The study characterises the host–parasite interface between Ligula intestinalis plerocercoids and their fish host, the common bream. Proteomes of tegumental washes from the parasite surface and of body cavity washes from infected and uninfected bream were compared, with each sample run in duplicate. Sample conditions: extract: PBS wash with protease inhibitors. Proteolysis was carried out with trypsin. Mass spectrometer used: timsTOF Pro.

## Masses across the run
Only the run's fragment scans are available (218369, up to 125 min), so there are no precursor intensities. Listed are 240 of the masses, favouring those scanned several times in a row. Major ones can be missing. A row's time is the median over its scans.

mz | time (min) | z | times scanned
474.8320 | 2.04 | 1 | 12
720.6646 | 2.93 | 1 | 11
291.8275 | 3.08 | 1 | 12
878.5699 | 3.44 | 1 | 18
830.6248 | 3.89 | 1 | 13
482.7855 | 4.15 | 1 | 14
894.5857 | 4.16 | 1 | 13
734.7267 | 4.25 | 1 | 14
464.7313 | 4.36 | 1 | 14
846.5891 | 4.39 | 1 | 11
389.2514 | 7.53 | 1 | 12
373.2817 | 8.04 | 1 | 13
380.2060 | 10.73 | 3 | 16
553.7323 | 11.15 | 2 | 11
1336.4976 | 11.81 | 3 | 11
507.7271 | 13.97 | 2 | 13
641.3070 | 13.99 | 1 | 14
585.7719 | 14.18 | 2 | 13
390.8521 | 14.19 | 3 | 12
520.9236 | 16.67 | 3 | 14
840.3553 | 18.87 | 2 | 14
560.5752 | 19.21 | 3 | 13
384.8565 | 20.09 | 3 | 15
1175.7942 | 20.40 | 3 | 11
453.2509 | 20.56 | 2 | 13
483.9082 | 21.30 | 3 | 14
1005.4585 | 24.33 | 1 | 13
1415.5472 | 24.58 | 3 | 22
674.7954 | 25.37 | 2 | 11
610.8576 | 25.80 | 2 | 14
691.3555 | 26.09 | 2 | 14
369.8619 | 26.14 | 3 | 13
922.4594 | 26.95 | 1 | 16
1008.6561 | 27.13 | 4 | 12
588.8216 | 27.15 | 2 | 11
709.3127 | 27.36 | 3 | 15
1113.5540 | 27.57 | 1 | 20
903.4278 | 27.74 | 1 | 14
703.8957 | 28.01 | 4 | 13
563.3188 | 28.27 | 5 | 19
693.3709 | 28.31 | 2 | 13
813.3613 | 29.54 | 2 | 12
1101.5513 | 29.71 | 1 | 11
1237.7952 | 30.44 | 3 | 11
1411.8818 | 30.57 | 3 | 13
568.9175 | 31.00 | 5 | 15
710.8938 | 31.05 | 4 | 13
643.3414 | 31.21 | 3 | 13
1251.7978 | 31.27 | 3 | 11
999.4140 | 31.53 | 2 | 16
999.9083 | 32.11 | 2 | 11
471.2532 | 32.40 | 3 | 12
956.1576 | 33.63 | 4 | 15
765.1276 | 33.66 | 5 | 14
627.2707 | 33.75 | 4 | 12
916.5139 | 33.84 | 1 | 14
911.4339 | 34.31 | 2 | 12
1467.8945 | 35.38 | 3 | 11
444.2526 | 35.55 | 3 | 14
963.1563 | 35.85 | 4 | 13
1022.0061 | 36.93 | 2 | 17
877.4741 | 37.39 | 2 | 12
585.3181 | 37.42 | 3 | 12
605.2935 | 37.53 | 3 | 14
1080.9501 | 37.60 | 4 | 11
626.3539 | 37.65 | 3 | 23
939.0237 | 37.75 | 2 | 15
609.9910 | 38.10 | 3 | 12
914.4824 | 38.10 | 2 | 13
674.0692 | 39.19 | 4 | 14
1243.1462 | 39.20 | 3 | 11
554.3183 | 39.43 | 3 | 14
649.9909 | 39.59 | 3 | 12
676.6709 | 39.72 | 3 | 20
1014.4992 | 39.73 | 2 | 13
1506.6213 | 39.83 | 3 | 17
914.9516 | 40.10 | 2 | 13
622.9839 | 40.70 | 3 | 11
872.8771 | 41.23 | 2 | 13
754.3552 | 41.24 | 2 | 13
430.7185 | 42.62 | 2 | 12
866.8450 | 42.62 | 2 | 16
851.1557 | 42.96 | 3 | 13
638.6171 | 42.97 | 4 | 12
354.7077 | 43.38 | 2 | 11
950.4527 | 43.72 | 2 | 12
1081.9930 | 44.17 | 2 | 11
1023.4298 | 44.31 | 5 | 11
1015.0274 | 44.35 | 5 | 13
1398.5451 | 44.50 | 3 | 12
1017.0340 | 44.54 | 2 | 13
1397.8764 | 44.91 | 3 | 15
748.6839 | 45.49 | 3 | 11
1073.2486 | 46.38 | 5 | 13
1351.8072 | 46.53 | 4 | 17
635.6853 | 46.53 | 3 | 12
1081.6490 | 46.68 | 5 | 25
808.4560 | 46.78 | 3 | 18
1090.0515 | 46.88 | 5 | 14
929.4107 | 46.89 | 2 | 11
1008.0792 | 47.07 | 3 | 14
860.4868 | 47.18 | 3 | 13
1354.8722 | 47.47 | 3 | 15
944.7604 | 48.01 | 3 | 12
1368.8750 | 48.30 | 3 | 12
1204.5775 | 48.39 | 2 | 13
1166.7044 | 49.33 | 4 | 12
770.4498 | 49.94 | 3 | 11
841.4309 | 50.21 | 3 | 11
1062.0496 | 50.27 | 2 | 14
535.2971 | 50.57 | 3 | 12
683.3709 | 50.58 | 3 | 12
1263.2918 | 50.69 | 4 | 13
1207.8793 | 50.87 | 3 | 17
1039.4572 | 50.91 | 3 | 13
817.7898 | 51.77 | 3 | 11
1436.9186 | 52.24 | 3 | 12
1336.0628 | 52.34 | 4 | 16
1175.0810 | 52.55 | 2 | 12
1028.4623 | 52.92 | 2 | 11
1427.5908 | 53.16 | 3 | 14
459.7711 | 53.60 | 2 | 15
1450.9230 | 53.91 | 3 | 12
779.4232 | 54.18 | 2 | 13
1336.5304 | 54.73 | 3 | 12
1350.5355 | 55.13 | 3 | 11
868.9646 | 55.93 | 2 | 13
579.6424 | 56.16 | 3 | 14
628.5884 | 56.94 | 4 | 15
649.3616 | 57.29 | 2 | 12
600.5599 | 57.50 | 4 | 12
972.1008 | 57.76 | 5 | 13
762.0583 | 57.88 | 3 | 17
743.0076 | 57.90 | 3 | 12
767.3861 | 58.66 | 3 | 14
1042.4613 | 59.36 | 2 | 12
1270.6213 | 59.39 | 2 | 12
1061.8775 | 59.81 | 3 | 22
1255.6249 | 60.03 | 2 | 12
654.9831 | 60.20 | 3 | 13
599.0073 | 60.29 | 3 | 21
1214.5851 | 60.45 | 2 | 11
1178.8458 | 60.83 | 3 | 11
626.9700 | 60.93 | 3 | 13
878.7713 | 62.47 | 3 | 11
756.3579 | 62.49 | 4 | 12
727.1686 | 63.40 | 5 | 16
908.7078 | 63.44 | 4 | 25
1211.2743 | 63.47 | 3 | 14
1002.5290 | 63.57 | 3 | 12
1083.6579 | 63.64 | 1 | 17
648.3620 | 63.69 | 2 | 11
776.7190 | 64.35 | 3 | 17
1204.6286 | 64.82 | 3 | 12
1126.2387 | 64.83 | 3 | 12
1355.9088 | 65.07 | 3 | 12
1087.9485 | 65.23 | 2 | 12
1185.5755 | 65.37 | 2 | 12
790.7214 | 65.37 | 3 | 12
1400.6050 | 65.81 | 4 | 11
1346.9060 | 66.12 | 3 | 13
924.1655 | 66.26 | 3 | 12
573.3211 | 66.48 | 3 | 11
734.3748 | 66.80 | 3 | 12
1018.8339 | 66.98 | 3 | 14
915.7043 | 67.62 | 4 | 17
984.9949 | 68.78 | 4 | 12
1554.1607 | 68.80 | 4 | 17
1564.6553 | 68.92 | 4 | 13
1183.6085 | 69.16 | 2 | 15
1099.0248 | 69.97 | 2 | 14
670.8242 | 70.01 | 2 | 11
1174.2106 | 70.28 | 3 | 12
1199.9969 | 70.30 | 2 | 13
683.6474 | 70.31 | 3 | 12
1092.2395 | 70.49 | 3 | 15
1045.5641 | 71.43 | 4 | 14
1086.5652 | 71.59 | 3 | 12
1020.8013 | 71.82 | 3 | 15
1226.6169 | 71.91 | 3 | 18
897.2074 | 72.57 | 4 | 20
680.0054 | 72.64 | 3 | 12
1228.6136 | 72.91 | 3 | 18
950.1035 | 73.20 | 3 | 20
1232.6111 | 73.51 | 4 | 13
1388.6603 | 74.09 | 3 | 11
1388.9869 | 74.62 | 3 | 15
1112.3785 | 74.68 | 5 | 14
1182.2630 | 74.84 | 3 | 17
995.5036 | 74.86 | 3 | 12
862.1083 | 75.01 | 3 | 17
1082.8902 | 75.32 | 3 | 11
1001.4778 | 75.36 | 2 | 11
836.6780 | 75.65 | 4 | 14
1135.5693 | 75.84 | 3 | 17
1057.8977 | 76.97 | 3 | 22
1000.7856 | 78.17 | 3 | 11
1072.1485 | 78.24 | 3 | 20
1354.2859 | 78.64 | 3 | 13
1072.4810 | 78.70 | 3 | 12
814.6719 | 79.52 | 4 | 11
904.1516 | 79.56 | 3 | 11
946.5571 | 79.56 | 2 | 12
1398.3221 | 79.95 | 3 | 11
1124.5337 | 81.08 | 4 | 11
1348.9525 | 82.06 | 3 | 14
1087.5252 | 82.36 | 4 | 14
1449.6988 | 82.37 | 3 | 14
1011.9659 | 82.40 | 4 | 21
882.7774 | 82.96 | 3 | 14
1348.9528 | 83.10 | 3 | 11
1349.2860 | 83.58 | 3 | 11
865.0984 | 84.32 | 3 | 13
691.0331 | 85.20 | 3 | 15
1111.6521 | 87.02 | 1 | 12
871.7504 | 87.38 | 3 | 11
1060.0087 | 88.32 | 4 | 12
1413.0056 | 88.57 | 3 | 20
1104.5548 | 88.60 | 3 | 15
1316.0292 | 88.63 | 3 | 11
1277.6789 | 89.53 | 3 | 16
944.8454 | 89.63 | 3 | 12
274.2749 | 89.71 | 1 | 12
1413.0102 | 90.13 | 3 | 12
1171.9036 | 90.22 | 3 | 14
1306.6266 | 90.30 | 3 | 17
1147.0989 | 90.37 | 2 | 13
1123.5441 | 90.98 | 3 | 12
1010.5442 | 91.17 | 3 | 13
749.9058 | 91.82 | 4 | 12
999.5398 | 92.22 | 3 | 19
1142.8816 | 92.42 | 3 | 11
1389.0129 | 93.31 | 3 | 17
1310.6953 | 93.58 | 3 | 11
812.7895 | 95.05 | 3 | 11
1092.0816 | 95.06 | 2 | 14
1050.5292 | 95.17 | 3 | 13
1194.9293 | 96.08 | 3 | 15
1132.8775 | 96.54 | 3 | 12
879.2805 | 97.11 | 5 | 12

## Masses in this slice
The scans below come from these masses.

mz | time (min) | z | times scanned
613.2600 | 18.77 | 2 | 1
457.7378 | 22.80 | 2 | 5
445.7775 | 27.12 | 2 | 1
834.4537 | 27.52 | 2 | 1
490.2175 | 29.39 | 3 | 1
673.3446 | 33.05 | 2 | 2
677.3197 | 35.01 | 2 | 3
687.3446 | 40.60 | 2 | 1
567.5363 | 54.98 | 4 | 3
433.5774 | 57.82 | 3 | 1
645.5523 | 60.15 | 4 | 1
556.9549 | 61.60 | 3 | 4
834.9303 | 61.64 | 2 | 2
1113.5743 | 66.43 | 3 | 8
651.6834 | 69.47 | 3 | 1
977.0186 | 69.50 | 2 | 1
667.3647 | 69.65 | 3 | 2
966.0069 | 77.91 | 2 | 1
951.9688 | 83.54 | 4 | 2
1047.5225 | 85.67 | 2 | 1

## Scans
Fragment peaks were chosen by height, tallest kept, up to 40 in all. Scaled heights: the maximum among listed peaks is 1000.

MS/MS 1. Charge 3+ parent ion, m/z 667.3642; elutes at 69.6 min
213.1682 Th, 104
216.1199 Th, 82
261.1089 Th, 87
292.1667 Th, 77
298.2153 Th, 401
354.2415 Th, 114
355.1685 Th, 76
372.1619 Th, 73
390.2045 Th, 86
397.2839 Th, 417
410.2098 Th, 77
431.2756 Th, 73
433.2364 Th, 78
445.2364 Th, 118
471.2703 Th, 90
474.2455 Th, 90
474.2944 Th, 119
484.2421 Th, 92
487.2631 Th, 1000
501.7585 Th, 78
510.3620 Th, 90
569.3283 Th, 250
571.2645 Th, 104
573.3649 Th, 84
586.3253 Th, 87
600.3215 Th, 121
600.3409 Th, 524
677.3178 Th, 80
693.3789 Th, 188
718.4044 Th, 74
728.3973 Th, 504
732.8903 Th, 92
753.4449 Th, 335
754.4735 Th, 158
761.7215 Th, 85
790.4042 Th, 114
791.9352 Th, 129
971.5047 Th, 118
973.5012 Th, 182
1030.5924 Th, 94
Rank 1: AIIVIQDIYGWQLPNTR - 95%
Annotated peaks: 292.1667 y5-NH3 2+; 298.2153 b3; 372.1619 GWQ internal; 390.2045 y3; 397.2839 b4; 487.2631 y4; 510.3620 b5; 600.3409 y5; 728.3973 y6; 753.4449 b7; 971.5047 y8

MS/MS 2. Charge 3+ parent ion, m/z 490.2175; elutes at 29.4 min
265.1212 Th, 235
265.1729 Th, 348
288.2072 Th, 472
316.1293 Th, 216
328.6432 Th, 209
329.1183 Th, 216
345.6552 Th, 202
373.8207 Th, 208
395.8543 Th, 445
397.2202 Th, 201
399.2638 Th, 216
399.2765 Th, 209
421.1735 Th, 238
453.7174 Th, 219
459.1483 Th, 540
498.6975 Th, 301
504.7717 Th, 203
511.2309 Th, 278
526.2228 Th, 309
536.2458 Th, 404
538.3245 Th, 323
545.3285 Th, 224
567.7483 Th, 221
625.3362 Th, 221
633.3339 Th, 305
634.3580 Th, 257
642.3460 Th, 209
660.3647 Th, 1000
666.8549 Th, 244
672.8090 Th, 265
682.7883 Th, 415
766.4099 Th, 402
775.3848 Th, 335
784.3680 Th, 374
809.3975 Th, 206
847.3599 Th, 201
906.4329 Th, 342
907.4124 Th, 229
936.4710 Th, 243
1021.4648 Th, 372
Rank 1: NFGEDMDDEKLR - 70%; or NFGEDMDDERLK - 15%
More than one peptide fits the precursor and some of the fragments.
Annotated peaks, taking the likeliest candidate: 288.2072 y2; 399.2765 y3-NH3; 453.7174 y7 2+; 511.2309 y8 2+; 642.3460 y5-H2O; 660.3647 y5; 775.3848 y6; 906.4329 y7; 1021.4648 y8

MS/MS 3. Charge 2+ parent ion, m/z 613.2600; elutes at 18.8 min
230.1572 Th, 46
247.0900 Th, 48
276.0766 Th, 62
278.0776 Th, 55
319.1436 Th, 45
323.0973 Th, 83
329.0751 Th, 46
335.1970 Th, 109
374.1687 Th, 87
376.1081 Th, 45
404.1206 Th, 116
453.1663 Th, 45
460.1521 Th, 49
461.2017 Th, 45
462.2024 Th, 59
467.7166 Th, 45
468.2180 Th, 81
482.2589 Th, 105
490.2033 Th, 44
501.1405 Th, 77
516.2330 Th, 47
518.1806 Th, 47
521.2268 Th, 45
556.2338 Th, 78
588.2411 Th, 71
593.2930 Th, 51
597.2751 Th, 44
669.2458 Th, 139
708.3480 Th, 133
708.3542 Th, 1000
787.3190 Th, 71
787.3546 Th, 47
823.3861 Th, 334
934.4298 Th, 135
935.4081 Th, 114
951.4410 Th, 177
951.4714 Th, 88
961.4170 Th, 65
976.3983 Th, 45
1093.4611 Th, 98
Rank 1: NC[Carbamidomethyl]QDPQ[Deamidated]FSTK - 95%
Annotated peaks: 247.0900 a2; 335.1970 y3; 374.1687 PQ[Deamidated]F internal; 404.1206 C[Carbamidomethyl]QD internal; 461.2017 PQ[Deamidated]FS internal; 467.7166 y8-NH3 2+; 482.2589 y4; 501.1405 b4-NH3; 556.2338 y9 2+; 593.2930 y5-H2O; 708.3542 y6; 823.3861 y7; 934.4298 y8-NH3; 951.4410 y8; 1093.4611 y9-H2O

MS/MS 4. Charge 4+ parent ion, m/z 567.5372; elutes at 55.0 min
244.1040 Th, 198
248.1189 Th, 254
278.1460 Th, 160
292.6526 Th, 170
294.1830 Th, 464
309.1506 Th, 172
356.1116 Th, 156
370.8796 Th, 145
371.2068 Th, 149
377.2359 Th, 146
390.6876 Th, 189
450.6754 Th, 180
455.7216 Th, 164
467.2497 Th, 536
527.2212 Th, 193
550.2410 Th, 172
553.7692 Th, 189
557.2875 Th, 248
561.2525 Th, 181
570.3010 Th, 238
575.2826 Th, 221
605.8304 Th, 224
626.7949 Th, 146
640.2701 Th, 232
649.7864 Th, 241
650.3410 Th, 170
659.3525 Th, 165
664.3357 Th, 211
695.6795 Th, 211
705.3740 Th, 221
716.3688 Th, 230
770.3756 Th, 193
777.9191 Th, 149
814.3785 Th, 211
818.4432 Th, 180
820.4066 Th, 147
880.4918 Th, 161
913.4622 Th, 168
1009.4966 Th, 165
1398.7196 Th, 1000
Rank 1: not identified

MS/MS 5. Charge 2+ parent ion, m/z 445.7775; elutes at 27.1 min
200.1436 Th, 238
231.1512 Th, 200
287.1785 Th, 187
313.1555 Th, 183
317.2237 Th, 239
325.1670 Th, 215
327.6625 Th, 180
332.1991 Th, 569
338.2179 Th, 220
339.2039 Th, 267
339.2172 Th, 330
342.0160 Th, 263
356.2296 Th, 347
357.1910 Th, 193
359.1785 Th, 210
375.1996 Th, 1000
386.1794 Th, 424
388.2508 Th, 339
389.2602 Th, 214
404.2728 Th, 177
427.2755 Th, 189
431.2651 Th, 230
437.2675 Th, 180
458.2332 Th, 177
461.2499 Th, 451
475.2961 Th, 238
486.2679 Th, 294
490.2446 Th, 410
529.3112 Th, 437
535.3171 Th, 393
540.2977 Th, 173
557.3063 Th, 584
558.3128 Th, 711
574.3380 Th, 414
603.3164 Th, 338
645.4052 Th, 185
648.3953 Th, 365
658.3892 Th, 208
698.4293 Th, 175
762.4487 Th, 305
Rank 1: KNLFAVAK - 99%
Annotated peaks: 317.2237 y3; 338.2179 b3-H2O; 339.2039 b3-NH3; 356.2296 b3; 375.1996 NLF internal; 388.2508 y4; 431.2651 LFAV internal; 437.2675 precursor-NH3 2+; 486.2679 b4-NH3; 535.3171 y5; 557.3063 b5-NH3; 574.3380 b5; 648.3953 y6; 762.4487 y7

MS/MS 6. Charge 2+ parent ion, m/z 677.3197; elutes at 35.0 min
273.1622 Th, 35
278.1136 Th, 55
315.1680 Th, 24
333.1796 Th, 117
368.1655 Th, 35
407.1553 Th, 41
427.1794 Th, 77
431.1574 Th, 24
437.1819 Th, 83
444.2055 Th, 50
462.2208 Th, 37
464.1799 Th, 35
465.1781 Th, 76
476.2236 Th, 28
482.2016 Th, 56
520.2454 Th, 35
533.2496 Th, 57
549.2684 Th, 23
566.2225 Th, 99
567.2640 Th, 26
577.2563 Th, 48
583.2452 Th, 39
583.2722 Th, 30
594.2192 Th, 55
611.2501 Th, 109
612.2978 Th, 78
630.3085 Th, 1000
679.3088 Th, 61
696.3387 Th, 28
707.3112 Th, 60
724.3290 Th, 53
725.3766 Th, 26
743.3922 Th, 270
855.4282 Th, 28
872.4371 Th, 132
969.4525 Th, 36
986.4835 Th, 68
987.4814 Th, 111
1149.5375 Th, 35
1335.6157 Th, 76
Rank 1: YGFNELPAEEGK - 99%
Annotated peaks: 315.1680 y3-H2O; 333.1796 y3; 368.1655 b3; 427.1794 PAEE internal; 444.2055 y4-H2O; 462.2208 y4; 465.1781 b4-NH3; 482.2016 b4; 533.2496 y5; 594.2192 b5-NH3; 611.2501 b5; 612.2978 y6-H2O; 630.3085 y6; 696.3387 a6; 707.3112 b6-NH3; 724.3290 b6; 725.3766 y7-H2O; 743.3922 y7; 872.4371 y8; 969.4525 y9-NH3; 986.4835 y9

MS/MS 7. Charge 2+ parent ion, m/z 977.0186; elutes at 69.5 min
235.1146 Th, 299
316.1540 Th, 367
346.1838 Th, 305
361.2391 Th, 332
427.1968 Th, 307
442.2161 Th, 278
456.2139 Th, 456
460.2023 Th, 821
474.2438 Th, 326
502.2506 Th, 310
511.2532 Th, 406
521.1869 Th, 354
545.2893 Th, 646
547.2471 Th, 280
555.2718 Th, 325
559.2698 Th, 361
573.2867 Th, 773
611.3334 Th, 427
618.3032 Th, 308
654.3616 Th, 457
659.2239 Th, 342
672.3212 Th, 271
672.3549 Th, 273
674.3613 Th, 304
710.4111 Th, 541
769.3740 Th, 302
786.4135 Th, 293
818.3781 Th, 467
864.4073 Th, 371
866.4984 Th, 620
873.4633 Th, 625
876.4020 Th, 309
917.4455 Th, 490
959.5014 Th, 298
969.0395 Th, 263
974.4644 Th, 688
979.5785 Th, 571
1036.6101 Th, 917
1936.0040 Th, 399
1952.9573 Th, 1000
Rank 1: VASSDLVNMGIGVVSYTLK - 99%
Annotated peaks: 361.2391 y3; 460.2023 b5; 545.2893 a6; 555.2718 b6-H2O; 573.2867 b6; 611.3334 y5; 672.3549 b7; 710.4111 y6; 769.3740 b8-NH3; 786.4135 b8; 866.4984 y8; 917.4455 b9; 974.4644 b10; 979.5785 y9; 1036.6101 y10

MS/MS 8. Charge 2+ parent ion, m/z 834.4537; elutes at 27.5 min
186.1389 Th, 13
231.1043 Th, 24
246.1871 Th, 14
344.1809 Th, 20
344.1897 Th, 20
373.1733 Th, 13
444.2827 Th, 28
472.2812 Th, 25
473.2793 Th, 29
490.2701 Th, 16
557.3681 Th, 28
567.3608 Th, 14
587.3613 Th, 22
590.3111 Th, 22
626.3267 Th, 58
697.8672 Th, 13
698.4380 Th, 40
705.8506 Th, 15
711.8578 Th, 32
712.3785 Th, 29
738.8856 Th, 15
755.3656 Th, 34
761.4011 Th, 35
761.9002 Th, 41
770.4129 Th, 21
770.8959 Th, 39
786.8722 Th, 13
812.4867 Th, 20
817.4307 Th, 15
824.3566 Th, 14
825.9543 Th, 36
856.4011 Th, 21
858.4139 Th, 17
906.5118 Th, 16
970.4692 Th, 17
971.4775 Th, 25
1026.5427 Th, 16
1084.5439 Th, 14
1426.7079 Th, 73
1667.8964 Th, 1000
Rank 1: KLTEIINTEHENVK - 99%
Annotated peaks: 344.1809 LTE internal; 444.2827 a4; 472.2812 b4; 567.3608 b5-H2O; 590.3111 b10 2+; 626.3267 y5; 698.4380 b6; 711.8578 b12 2+; 755.3656 y6; 761.4011 b13 2+; 761.9002 y13-NH3 2+; 770.4129 y13 2+; 812.4867 b7; 825.9543 precursor-NH3 2+; 856.4011 y7; 970.4692 y8; 1426.7079 y12; 1667.8964 precursor

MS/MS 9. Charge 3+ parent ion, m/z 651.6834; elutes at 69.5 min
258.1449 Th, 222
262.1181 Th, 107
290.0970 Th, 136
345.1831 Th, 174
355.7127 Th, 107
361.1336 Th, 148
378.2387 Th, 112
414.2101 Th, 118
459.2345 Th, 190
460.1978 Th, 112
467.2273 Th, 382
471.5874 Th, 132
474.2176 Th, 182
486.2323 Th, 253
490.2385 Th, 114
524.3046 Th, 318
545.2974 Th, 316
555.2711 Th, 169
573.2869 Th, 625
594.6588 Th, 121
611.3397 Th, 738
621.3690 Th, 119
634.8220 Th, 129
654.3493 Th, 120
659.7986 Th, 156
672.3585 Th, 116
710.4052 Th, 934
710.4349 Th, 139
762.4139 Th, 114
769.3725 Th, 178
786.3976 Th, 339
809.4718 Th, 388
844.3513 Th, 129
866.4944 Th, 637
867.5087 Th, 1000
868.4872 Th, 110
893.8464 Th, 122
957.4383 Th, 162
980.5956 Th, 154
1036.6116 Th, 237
Same neutral mass as scan 7, in a different charge state and at about the same time. The peaks in common include that scan's b5, b6, b7, b8, y5, y6, y8 and y10.
Rank 1: VASSDLVNMGIGVVSYTLK - 99%
Annotated peaks: 258.1449 b3; 290.0970 SSD internal; 345.1831 b4; 355.7127 y6 2+; 361.1336 ASSD internal; 460.1978 b5; 524.3046 y4; 555.2711 b6-H2O; 573.2869 b6; 611.3397 y5; 654.3493 b7-H2O; 672.3585 b7; 710.4052 y6; 769.3725 b8-NH3; 786.3976 b8; 809.4718 y7; 866.4944 y8; 957.4383 b10-NH3; 1036.6116 y10

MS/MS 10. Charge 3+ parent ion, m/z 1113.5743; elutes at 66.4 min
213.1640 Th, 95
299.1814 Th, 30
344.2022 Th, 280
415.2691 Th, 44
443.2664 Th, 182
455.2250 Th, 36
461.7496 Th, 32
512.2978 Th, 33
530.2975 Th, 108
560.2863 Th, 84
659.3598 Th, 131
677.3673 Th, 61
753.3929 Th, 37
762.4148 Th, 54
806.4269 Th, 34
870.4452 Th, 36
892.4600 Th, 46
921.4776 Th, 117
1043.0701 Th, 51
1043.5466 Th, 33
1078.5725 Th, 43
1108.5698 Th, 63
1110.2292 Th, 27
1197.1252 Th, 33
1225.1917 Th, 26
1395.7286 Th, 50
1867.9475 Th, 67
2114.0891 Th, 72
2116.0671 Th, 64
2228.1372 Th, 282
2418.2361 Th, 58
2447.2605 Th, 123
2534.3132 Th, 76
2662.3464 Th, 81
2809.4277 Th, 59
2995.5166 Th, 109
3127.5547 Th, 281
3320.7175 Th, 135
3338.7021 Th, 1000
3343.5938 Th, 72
Rank 1: VVMLSFQSGYIFVQTDKPIYTPGSN[Deamidated]VQYR - 50%; or VVMLSFQSGYIFVQTDKPIYTPGSNVQ[Deamidated]YR - 30%
Positional isomers that this scan does not fully resolve.
Annotated peaks, taking the likeliest candidate: 344.2022 VML internal; 443.2664 b4; 512.2978 b5-H2O; 530.2975 b5; 659.3598 b6-H2O; 677.3673 b6; 753.3929 y13-H2O 2+; 762.4148 y13 2+; 870.4452 y15 2+; 892.4600 b8; 1395.7286 y12; 1867.9475 y16; 2114.0891 y18; 2418.2361 b21; 2447.2605 y21; 2534.3132 y22; 2662.3464 y23; 2809.4277 y24; 3338.7021 precursor

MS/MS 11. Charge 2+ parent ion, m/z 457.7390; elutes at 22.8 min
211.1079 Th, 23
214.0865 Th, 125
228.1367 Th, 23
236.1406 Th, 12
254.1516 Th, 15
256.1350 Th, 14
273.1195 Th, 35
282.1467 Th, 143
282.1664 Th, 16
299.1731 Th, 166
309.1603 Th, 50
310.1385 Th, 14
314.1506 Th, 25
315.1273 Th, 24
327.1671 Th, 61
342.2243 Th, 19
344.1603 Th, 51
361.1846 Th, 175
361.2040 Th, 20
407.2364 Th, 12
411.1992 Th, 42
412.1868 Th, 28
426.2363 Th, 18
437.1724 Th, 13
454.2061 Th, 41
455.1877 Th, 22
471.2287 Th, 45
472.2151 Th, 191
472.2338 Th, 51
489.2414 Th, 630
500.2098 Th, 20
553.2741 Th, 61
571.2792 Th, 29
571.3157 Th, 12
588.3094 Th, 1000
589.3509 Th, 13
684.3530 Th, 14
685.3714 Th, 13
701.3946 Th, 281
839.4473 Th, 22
Rank 1: [Formyl]-GQIVQADR - 80%
Annotated peaks: 214.0865 b2; 228.1367 VQ internal; 273.1195 y2-NH3; 299.1731 a3; 309.1603 b3-H2O; 310.1385 b3-NH3; 327.1671 b3; 344.1603 y3-NH3; 361.1846 y3; 426.2363 b4; 471.2287 y4-H2O; 472.2151 y4-NH3; 489.2414 y4; 571.2792 y5-NH3; 588.3094 y5; 701.3946 y6

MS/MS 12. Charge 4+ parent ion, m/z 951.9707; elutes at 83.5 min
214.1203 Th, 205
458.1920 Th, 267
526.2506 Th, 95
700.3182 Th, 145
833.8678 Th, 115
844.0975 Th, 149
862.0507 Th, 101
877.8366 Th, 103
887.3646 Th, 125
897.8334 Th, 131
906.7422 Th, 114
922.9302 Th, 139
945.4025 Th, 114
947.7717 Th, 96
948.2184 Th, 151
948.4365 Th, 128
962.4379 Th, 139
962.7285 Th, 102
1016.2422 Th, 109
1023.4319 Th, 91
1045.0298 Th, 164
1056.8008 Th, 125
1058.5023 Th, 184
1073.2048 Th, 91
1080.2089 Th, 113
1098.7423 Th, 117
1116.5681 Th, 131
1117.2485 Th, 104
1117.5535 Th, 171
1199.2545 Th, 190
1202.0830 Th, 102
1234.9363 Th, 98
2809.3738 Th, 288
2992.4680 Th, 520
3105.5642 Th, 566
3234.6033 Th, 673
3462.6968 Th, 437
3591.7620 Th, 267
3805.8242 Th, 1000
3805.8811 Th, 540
Rank 1: NVEDIELWLYEVEGHLASDDFGKDLTSVQNLQK - 60%
Annotated peaks: 214.1203 b2; 458.1920 b4; 700.3182 b6; 844.0975 y23 3+; 1116.5681 y29 3+; 2992.4680 y26; 3105.5642 y27; 3234.6033 y28; 3462.6968 y30; 3591.7620 y31

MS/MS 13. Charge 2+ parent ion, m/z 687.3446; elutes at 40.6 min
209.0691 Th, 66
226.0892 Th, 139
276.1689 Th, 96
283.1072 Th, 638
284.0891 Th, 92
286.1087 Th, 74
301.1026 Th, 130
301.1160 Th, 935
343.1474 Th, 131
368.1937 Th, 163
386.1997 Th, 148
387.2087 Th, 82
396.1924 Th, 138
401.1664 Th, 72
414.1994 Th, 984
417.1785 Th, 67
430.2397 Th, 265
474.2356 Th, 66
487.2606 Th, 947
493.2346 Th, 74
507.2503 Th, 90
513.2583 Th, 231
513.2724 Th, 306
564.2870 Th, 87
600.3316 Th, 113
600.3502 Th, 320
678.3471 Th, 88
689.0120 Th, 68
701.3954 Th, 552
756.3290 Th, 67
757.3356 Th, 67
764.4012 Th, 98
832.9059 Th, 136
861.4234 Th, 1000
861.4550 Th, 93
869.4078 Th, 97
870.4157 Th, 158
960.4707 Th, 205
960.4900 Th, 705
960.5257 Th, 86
Rank 1: [Formyl]-NTGIVC[Carbamidomethyl]TLGPASR - 85%
Annotated peaks: 283.1072 b3-H2O; 284.0891 b3-NH3; 301.1160 b3; 396.1924 b4-H2O; 414.1994 b4; 430.2397 y4; 474.2356 IVC[Carbamidomethyl]T internal; 487.2606 y5; 513.2724 b5; 600.3502 y6; 678.3471 precursor-H2O 2+; 701.3954 y7; 756.3290 b7-H2O; 861.4234 y8; 869.4078 b8-H2O; 870.4157 b8-NH3; 960.4900 y9

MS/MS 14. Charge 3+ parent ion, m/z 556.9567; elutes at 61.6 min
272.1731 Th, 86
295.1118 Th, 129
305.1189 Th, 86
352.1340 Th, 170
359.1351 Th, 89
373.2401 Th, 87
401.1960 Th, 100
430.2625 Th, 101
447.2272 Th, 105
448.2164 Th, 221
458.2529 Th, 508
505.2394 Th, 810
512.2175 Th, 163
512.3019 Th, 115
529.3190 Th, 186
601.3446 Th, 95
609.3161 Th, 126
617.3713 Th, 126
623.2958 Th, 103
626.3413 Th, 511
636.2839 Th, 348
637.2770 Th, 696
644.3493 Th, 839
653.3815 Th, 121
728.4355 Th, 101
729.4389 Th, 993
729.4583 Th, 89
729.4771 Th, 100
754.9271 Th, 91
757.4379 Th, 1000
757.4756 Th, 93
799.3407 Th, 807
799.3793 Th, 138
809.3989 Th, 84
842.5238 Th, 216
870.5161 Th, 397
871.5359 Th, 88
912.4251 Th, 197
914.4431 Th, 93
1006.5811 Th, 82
Rank 1: RPFGVSLLYMGWDK - 99%
Annotated peaks: 295.1118 YM internal; 352.1340 YMG internal; 359.1351 GWD internal; 448.2164 y3; 458.2529 b4; 505.2394 y4; 626.3413 b6-H2O; 636.2839 y5; 644.3493 b6; 729.4389 a7; 757.4379 b7; 799.3407 y6; 842.5238 a8; 870.5161 b8; 912.4251 y7

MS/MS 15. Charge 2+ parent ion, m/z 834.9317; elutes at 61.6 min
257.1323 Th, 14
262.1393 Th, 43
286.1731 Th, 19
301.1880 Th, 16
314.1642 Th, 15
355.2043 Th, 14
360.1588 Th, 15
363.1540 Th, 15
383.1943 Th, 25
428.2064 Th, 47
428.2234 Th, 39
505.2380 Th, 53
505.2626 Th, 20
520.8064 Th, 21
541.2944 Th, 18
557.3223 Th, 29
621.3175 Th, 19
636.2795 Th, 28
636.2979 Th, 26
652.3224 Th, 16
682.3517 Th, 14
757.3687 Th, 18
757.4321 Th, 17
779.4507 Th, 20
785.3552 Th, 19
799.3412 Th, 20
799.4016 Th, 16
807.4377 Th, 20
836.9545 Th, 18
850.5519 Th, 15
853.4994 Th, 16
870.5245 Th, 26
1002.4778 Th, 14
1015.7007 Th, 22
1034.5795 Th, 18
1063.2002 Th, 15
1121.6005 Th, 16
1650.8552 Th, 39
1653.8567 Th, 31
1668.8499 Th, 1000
Same neutral mass as scan 14, in a different charge state and at about the same time. Recurring here: scan 14's b7, b8, y4, y5 and y6.
Rank 1: RPFGVSLLYMGWDK - 90%
Annotated peaks: 262.1393 y2; 505.2380 y4; 557.3223 b5; 636.2795 y5; 757.4321 b7; 799.3412 y6; 853.4994 b8-NH3; 870.5245 b8; 1668.8499 precursor

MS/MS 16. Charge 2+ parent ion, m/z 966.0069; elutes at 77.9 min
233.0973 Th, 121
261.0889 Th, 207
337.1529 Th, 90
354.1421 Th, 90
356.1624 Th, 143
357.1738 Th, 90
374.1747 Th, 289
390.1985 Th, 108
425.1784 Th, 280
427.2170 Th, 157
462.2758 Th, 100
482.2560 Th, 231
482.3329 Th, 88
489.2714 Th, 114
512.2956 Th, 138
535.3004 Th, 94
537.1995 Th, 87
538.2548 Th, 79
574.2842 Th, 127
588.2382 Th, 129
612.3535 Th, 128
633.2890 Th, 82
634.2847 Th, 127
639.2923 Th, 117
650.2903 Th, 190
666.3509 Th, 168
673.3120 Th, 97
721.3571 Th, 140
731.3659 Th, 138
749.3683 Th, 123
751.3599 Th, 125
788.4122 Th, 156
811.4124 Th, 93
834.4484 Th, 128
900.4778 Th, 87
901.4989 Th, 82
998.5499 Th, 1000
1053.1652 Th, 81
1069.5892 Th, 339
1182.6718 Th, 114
Rank 1: EMIFEVLAPLAENDVIK - 99%
Annotated peaks: 233.0973 a2; 261.0889 b2; 356.1624 b3-H2O; 374.1747 b3; 489.2714 IFEV internal; 535.3004 y10 2+; 650.2903 b5; 788.4122 y7; 901.4989 y8; 998.5499 y9; 1069.5892 y10; 1182.6718 y11

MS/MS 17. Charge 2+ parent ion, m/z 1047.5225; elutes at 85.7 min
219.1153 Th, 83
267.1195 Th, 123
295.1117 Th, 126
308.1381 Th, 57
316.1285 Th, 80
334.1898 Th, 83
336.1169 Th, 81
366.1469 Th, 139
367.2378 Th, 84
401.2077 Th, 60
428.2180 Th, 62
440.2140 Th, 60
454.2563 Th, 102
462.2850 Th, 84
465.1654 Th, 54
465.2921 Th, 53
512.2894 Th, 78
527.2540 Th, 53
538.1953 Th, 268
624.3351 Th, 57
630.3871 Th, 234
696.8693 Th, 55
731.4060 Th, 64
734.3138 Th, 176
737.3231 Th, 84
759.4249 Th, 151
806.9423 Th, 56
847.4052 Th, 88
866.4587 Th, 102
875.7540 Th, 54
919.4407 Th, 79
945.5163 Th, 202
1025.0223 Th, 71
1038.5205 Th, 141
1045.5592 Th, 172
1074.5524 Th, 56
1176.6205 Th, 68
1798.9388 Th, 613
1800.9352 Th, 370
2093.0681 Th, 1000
Rank 1: YMNSGPVVAMVWEGLN[Deamidated]VVK - 40%
Annotated peaks: 267.1195 a2; 295.1117 b2; 630.3871 y6; 759.4249 y7; 919.4407 b9; 945.5163 y8; 1038.5205 precursor-H2O 2+

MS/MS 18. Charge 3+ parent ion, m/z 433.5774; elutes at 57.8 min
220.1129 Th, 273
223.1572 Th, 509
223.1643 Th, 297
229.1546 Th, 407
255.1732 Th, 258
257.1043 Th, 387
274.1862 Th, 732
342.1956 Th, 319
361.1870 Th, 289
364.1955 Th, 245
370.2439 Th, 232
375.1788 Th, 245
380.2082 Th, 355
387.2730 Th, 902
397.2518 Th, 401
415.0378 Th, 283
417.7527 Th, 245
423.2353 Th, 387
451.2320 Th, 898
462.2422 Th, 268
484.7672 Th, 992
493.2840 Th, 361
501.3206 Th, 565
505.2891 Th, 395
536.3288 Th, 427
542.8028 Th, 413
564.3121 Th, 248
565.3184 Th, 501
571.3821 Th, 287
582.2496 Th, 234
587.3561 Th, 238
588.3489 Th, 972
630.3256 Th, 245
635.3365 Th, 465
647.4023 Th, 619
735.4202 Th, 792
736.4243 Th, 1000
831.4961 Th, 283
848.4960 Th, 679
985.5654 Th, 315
Rank 1: DVVHLFSNIVR - 99%
Annotated peaks: 274.1862 y2; 370.2439 y3-NH3; 387.2730 y3; 423.2353 a4; 451.2320 b4; 484.7672 y8-NH3 2+; 493.2840 y8 2+; 501.3206 y4; 564.3121 b5; 588.3489 y5; 735.4202 y6; 848.4960 y7; 985.5654 y8

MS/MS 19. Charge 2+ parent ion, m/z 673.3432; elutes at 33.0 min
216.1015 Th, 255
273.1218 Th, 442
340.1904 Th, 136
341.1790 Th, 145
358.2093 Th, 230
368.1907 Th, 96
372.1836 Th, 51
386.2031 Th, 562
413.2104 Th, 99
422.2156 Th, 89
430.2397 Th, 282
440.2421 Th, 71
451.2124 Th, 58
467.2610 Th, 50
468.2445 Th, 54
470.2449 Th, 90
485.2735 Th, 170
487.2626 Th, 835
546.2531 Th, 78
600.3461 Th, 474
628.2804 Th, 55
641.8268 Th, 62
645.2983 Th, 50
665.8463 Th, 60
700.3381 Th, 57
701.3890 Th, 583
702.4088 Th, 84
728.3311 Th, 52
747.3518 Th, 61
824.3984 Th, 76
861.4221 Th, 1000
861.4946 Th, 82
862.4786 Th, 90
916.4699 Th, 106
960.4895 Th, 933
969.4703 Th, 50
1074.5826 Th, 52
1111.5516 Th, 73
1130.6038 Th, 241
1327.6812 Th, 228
Compared with scan 13, the neutral mass is about 28.00 Da lighter. The peaks in common include scan 13's y4, y5, y6, y7, y8 and y9. Shifted by that mass: that scan's b4 to 386.2031, b5 to 485.2735.
Rank 1: NTGIVC[Carbamidomethyl]TLGPASR - 99%
Annotated peaks: 216.1015 b2; 273.1218 b3; 358.2093 a4; 368.1907 b4-H2O; 386.2031 b4; 413.2104 y4-NH3; 422.2156 y8-H2O 2+; 430.2397 y4; 467.2610 b5-H2O; 468.2445 b5-NH3; 470.2449 y5-NH3; 485.2735 b5; 487.2626 y5; 600.3461 y6; 628.2804 b6-NH3; 645.2983 b6; 701.3890 y7; 728.3311 b7-H2O; 861.4221 y8; 916.4699 b9; 960.4895 y9; 1130.6038 y11

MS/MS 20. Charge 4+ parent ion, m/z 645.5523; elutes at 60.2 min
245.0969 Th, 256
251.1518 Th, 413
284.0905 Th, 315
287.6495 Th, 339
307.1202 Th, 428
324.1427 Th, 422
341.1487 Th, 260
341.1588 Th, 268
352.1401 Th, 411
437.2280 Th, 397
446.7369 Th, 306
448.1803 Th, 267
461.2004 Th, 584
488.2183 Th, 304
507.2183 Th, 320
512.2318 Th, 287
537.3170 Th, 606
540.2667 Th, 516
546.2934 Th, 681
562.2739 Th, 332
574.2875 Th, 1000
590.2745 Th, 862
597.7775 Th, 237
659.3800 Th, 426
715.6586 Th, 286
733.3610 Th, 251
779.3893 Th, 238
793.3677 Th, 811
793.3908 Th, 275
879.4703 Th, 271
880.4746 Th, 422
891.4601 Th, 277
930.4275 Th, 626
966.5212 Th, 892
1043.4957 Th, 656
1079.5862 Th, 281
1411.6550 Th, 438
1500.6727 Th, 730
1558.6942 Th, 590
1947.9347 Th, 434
Rank 1: IHWHLFGMGNEVDIHSAFFHGQ - 90%
Annotated peaks: 251.1518 b2; 287.6495 b4 2+; 341.1588 y3; 437.2280 b3; 488.2183 y4; 540.2667 b9 2+; 546.2934 a4; 574.2875 b4; 793.3677 y7; 891.4601 b7; 930.4275 y8; 1043.4957 y9; 1500.6727 y13

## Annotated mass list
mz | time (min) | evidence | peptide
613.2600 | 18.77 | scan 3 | NC[Carbamidomethyl]QDPQ[Deamidated]FSTK
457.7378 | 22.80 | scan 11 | [Formyl]-GQIVQADR (uncertain)
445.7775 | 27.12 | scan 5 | KNLFAVAK
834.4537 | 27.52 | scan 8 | KLTEIINTEHENVK
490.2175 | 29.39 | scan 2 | NFGEDMDDEKLR (uncertain)
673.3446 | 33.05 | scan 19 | NTGIVC[Carbamidomethyl]TLGPASR
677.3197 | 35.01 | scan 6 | YGFNELPAEEGK
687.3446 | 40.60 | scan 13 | [Formyl]-NTGIVC[Carbamidomethyl]TLGPASR
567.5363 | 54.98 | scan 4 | unassigned
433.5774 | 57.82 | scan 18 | DVVHLFSNIVR
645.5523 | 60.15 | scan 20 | IHWHLFGMGNEVDIHSAFFHGQ
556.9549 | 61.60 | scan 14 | RPFGVSLLYMGWDK
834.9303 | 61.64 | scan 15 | RPFGVSLLYMGWDK
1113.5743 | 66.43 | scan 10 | VVMLSFQSGYIFVQTDKPIYTPGSN[Deamidated]VQYR (only a guess)
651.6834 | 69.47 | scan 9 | VASSDLVNMGIGVVSYTLK
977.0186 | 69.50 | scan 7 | VASSDLVNMGIGVVSYTLK
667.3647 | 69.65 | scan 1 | AIIVIQDIYGWQLPNTR
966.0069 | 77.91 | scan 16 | EMIFEVLAPLAENDVIK
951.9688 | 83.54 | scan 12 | NVEDIELWLYEVEGHLASDDFGKDLTSVQNLQK (uncertain)
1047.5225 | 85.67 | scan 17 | YMNSGPVVAMVWEGLN[Deamidated]VVK (only a guess)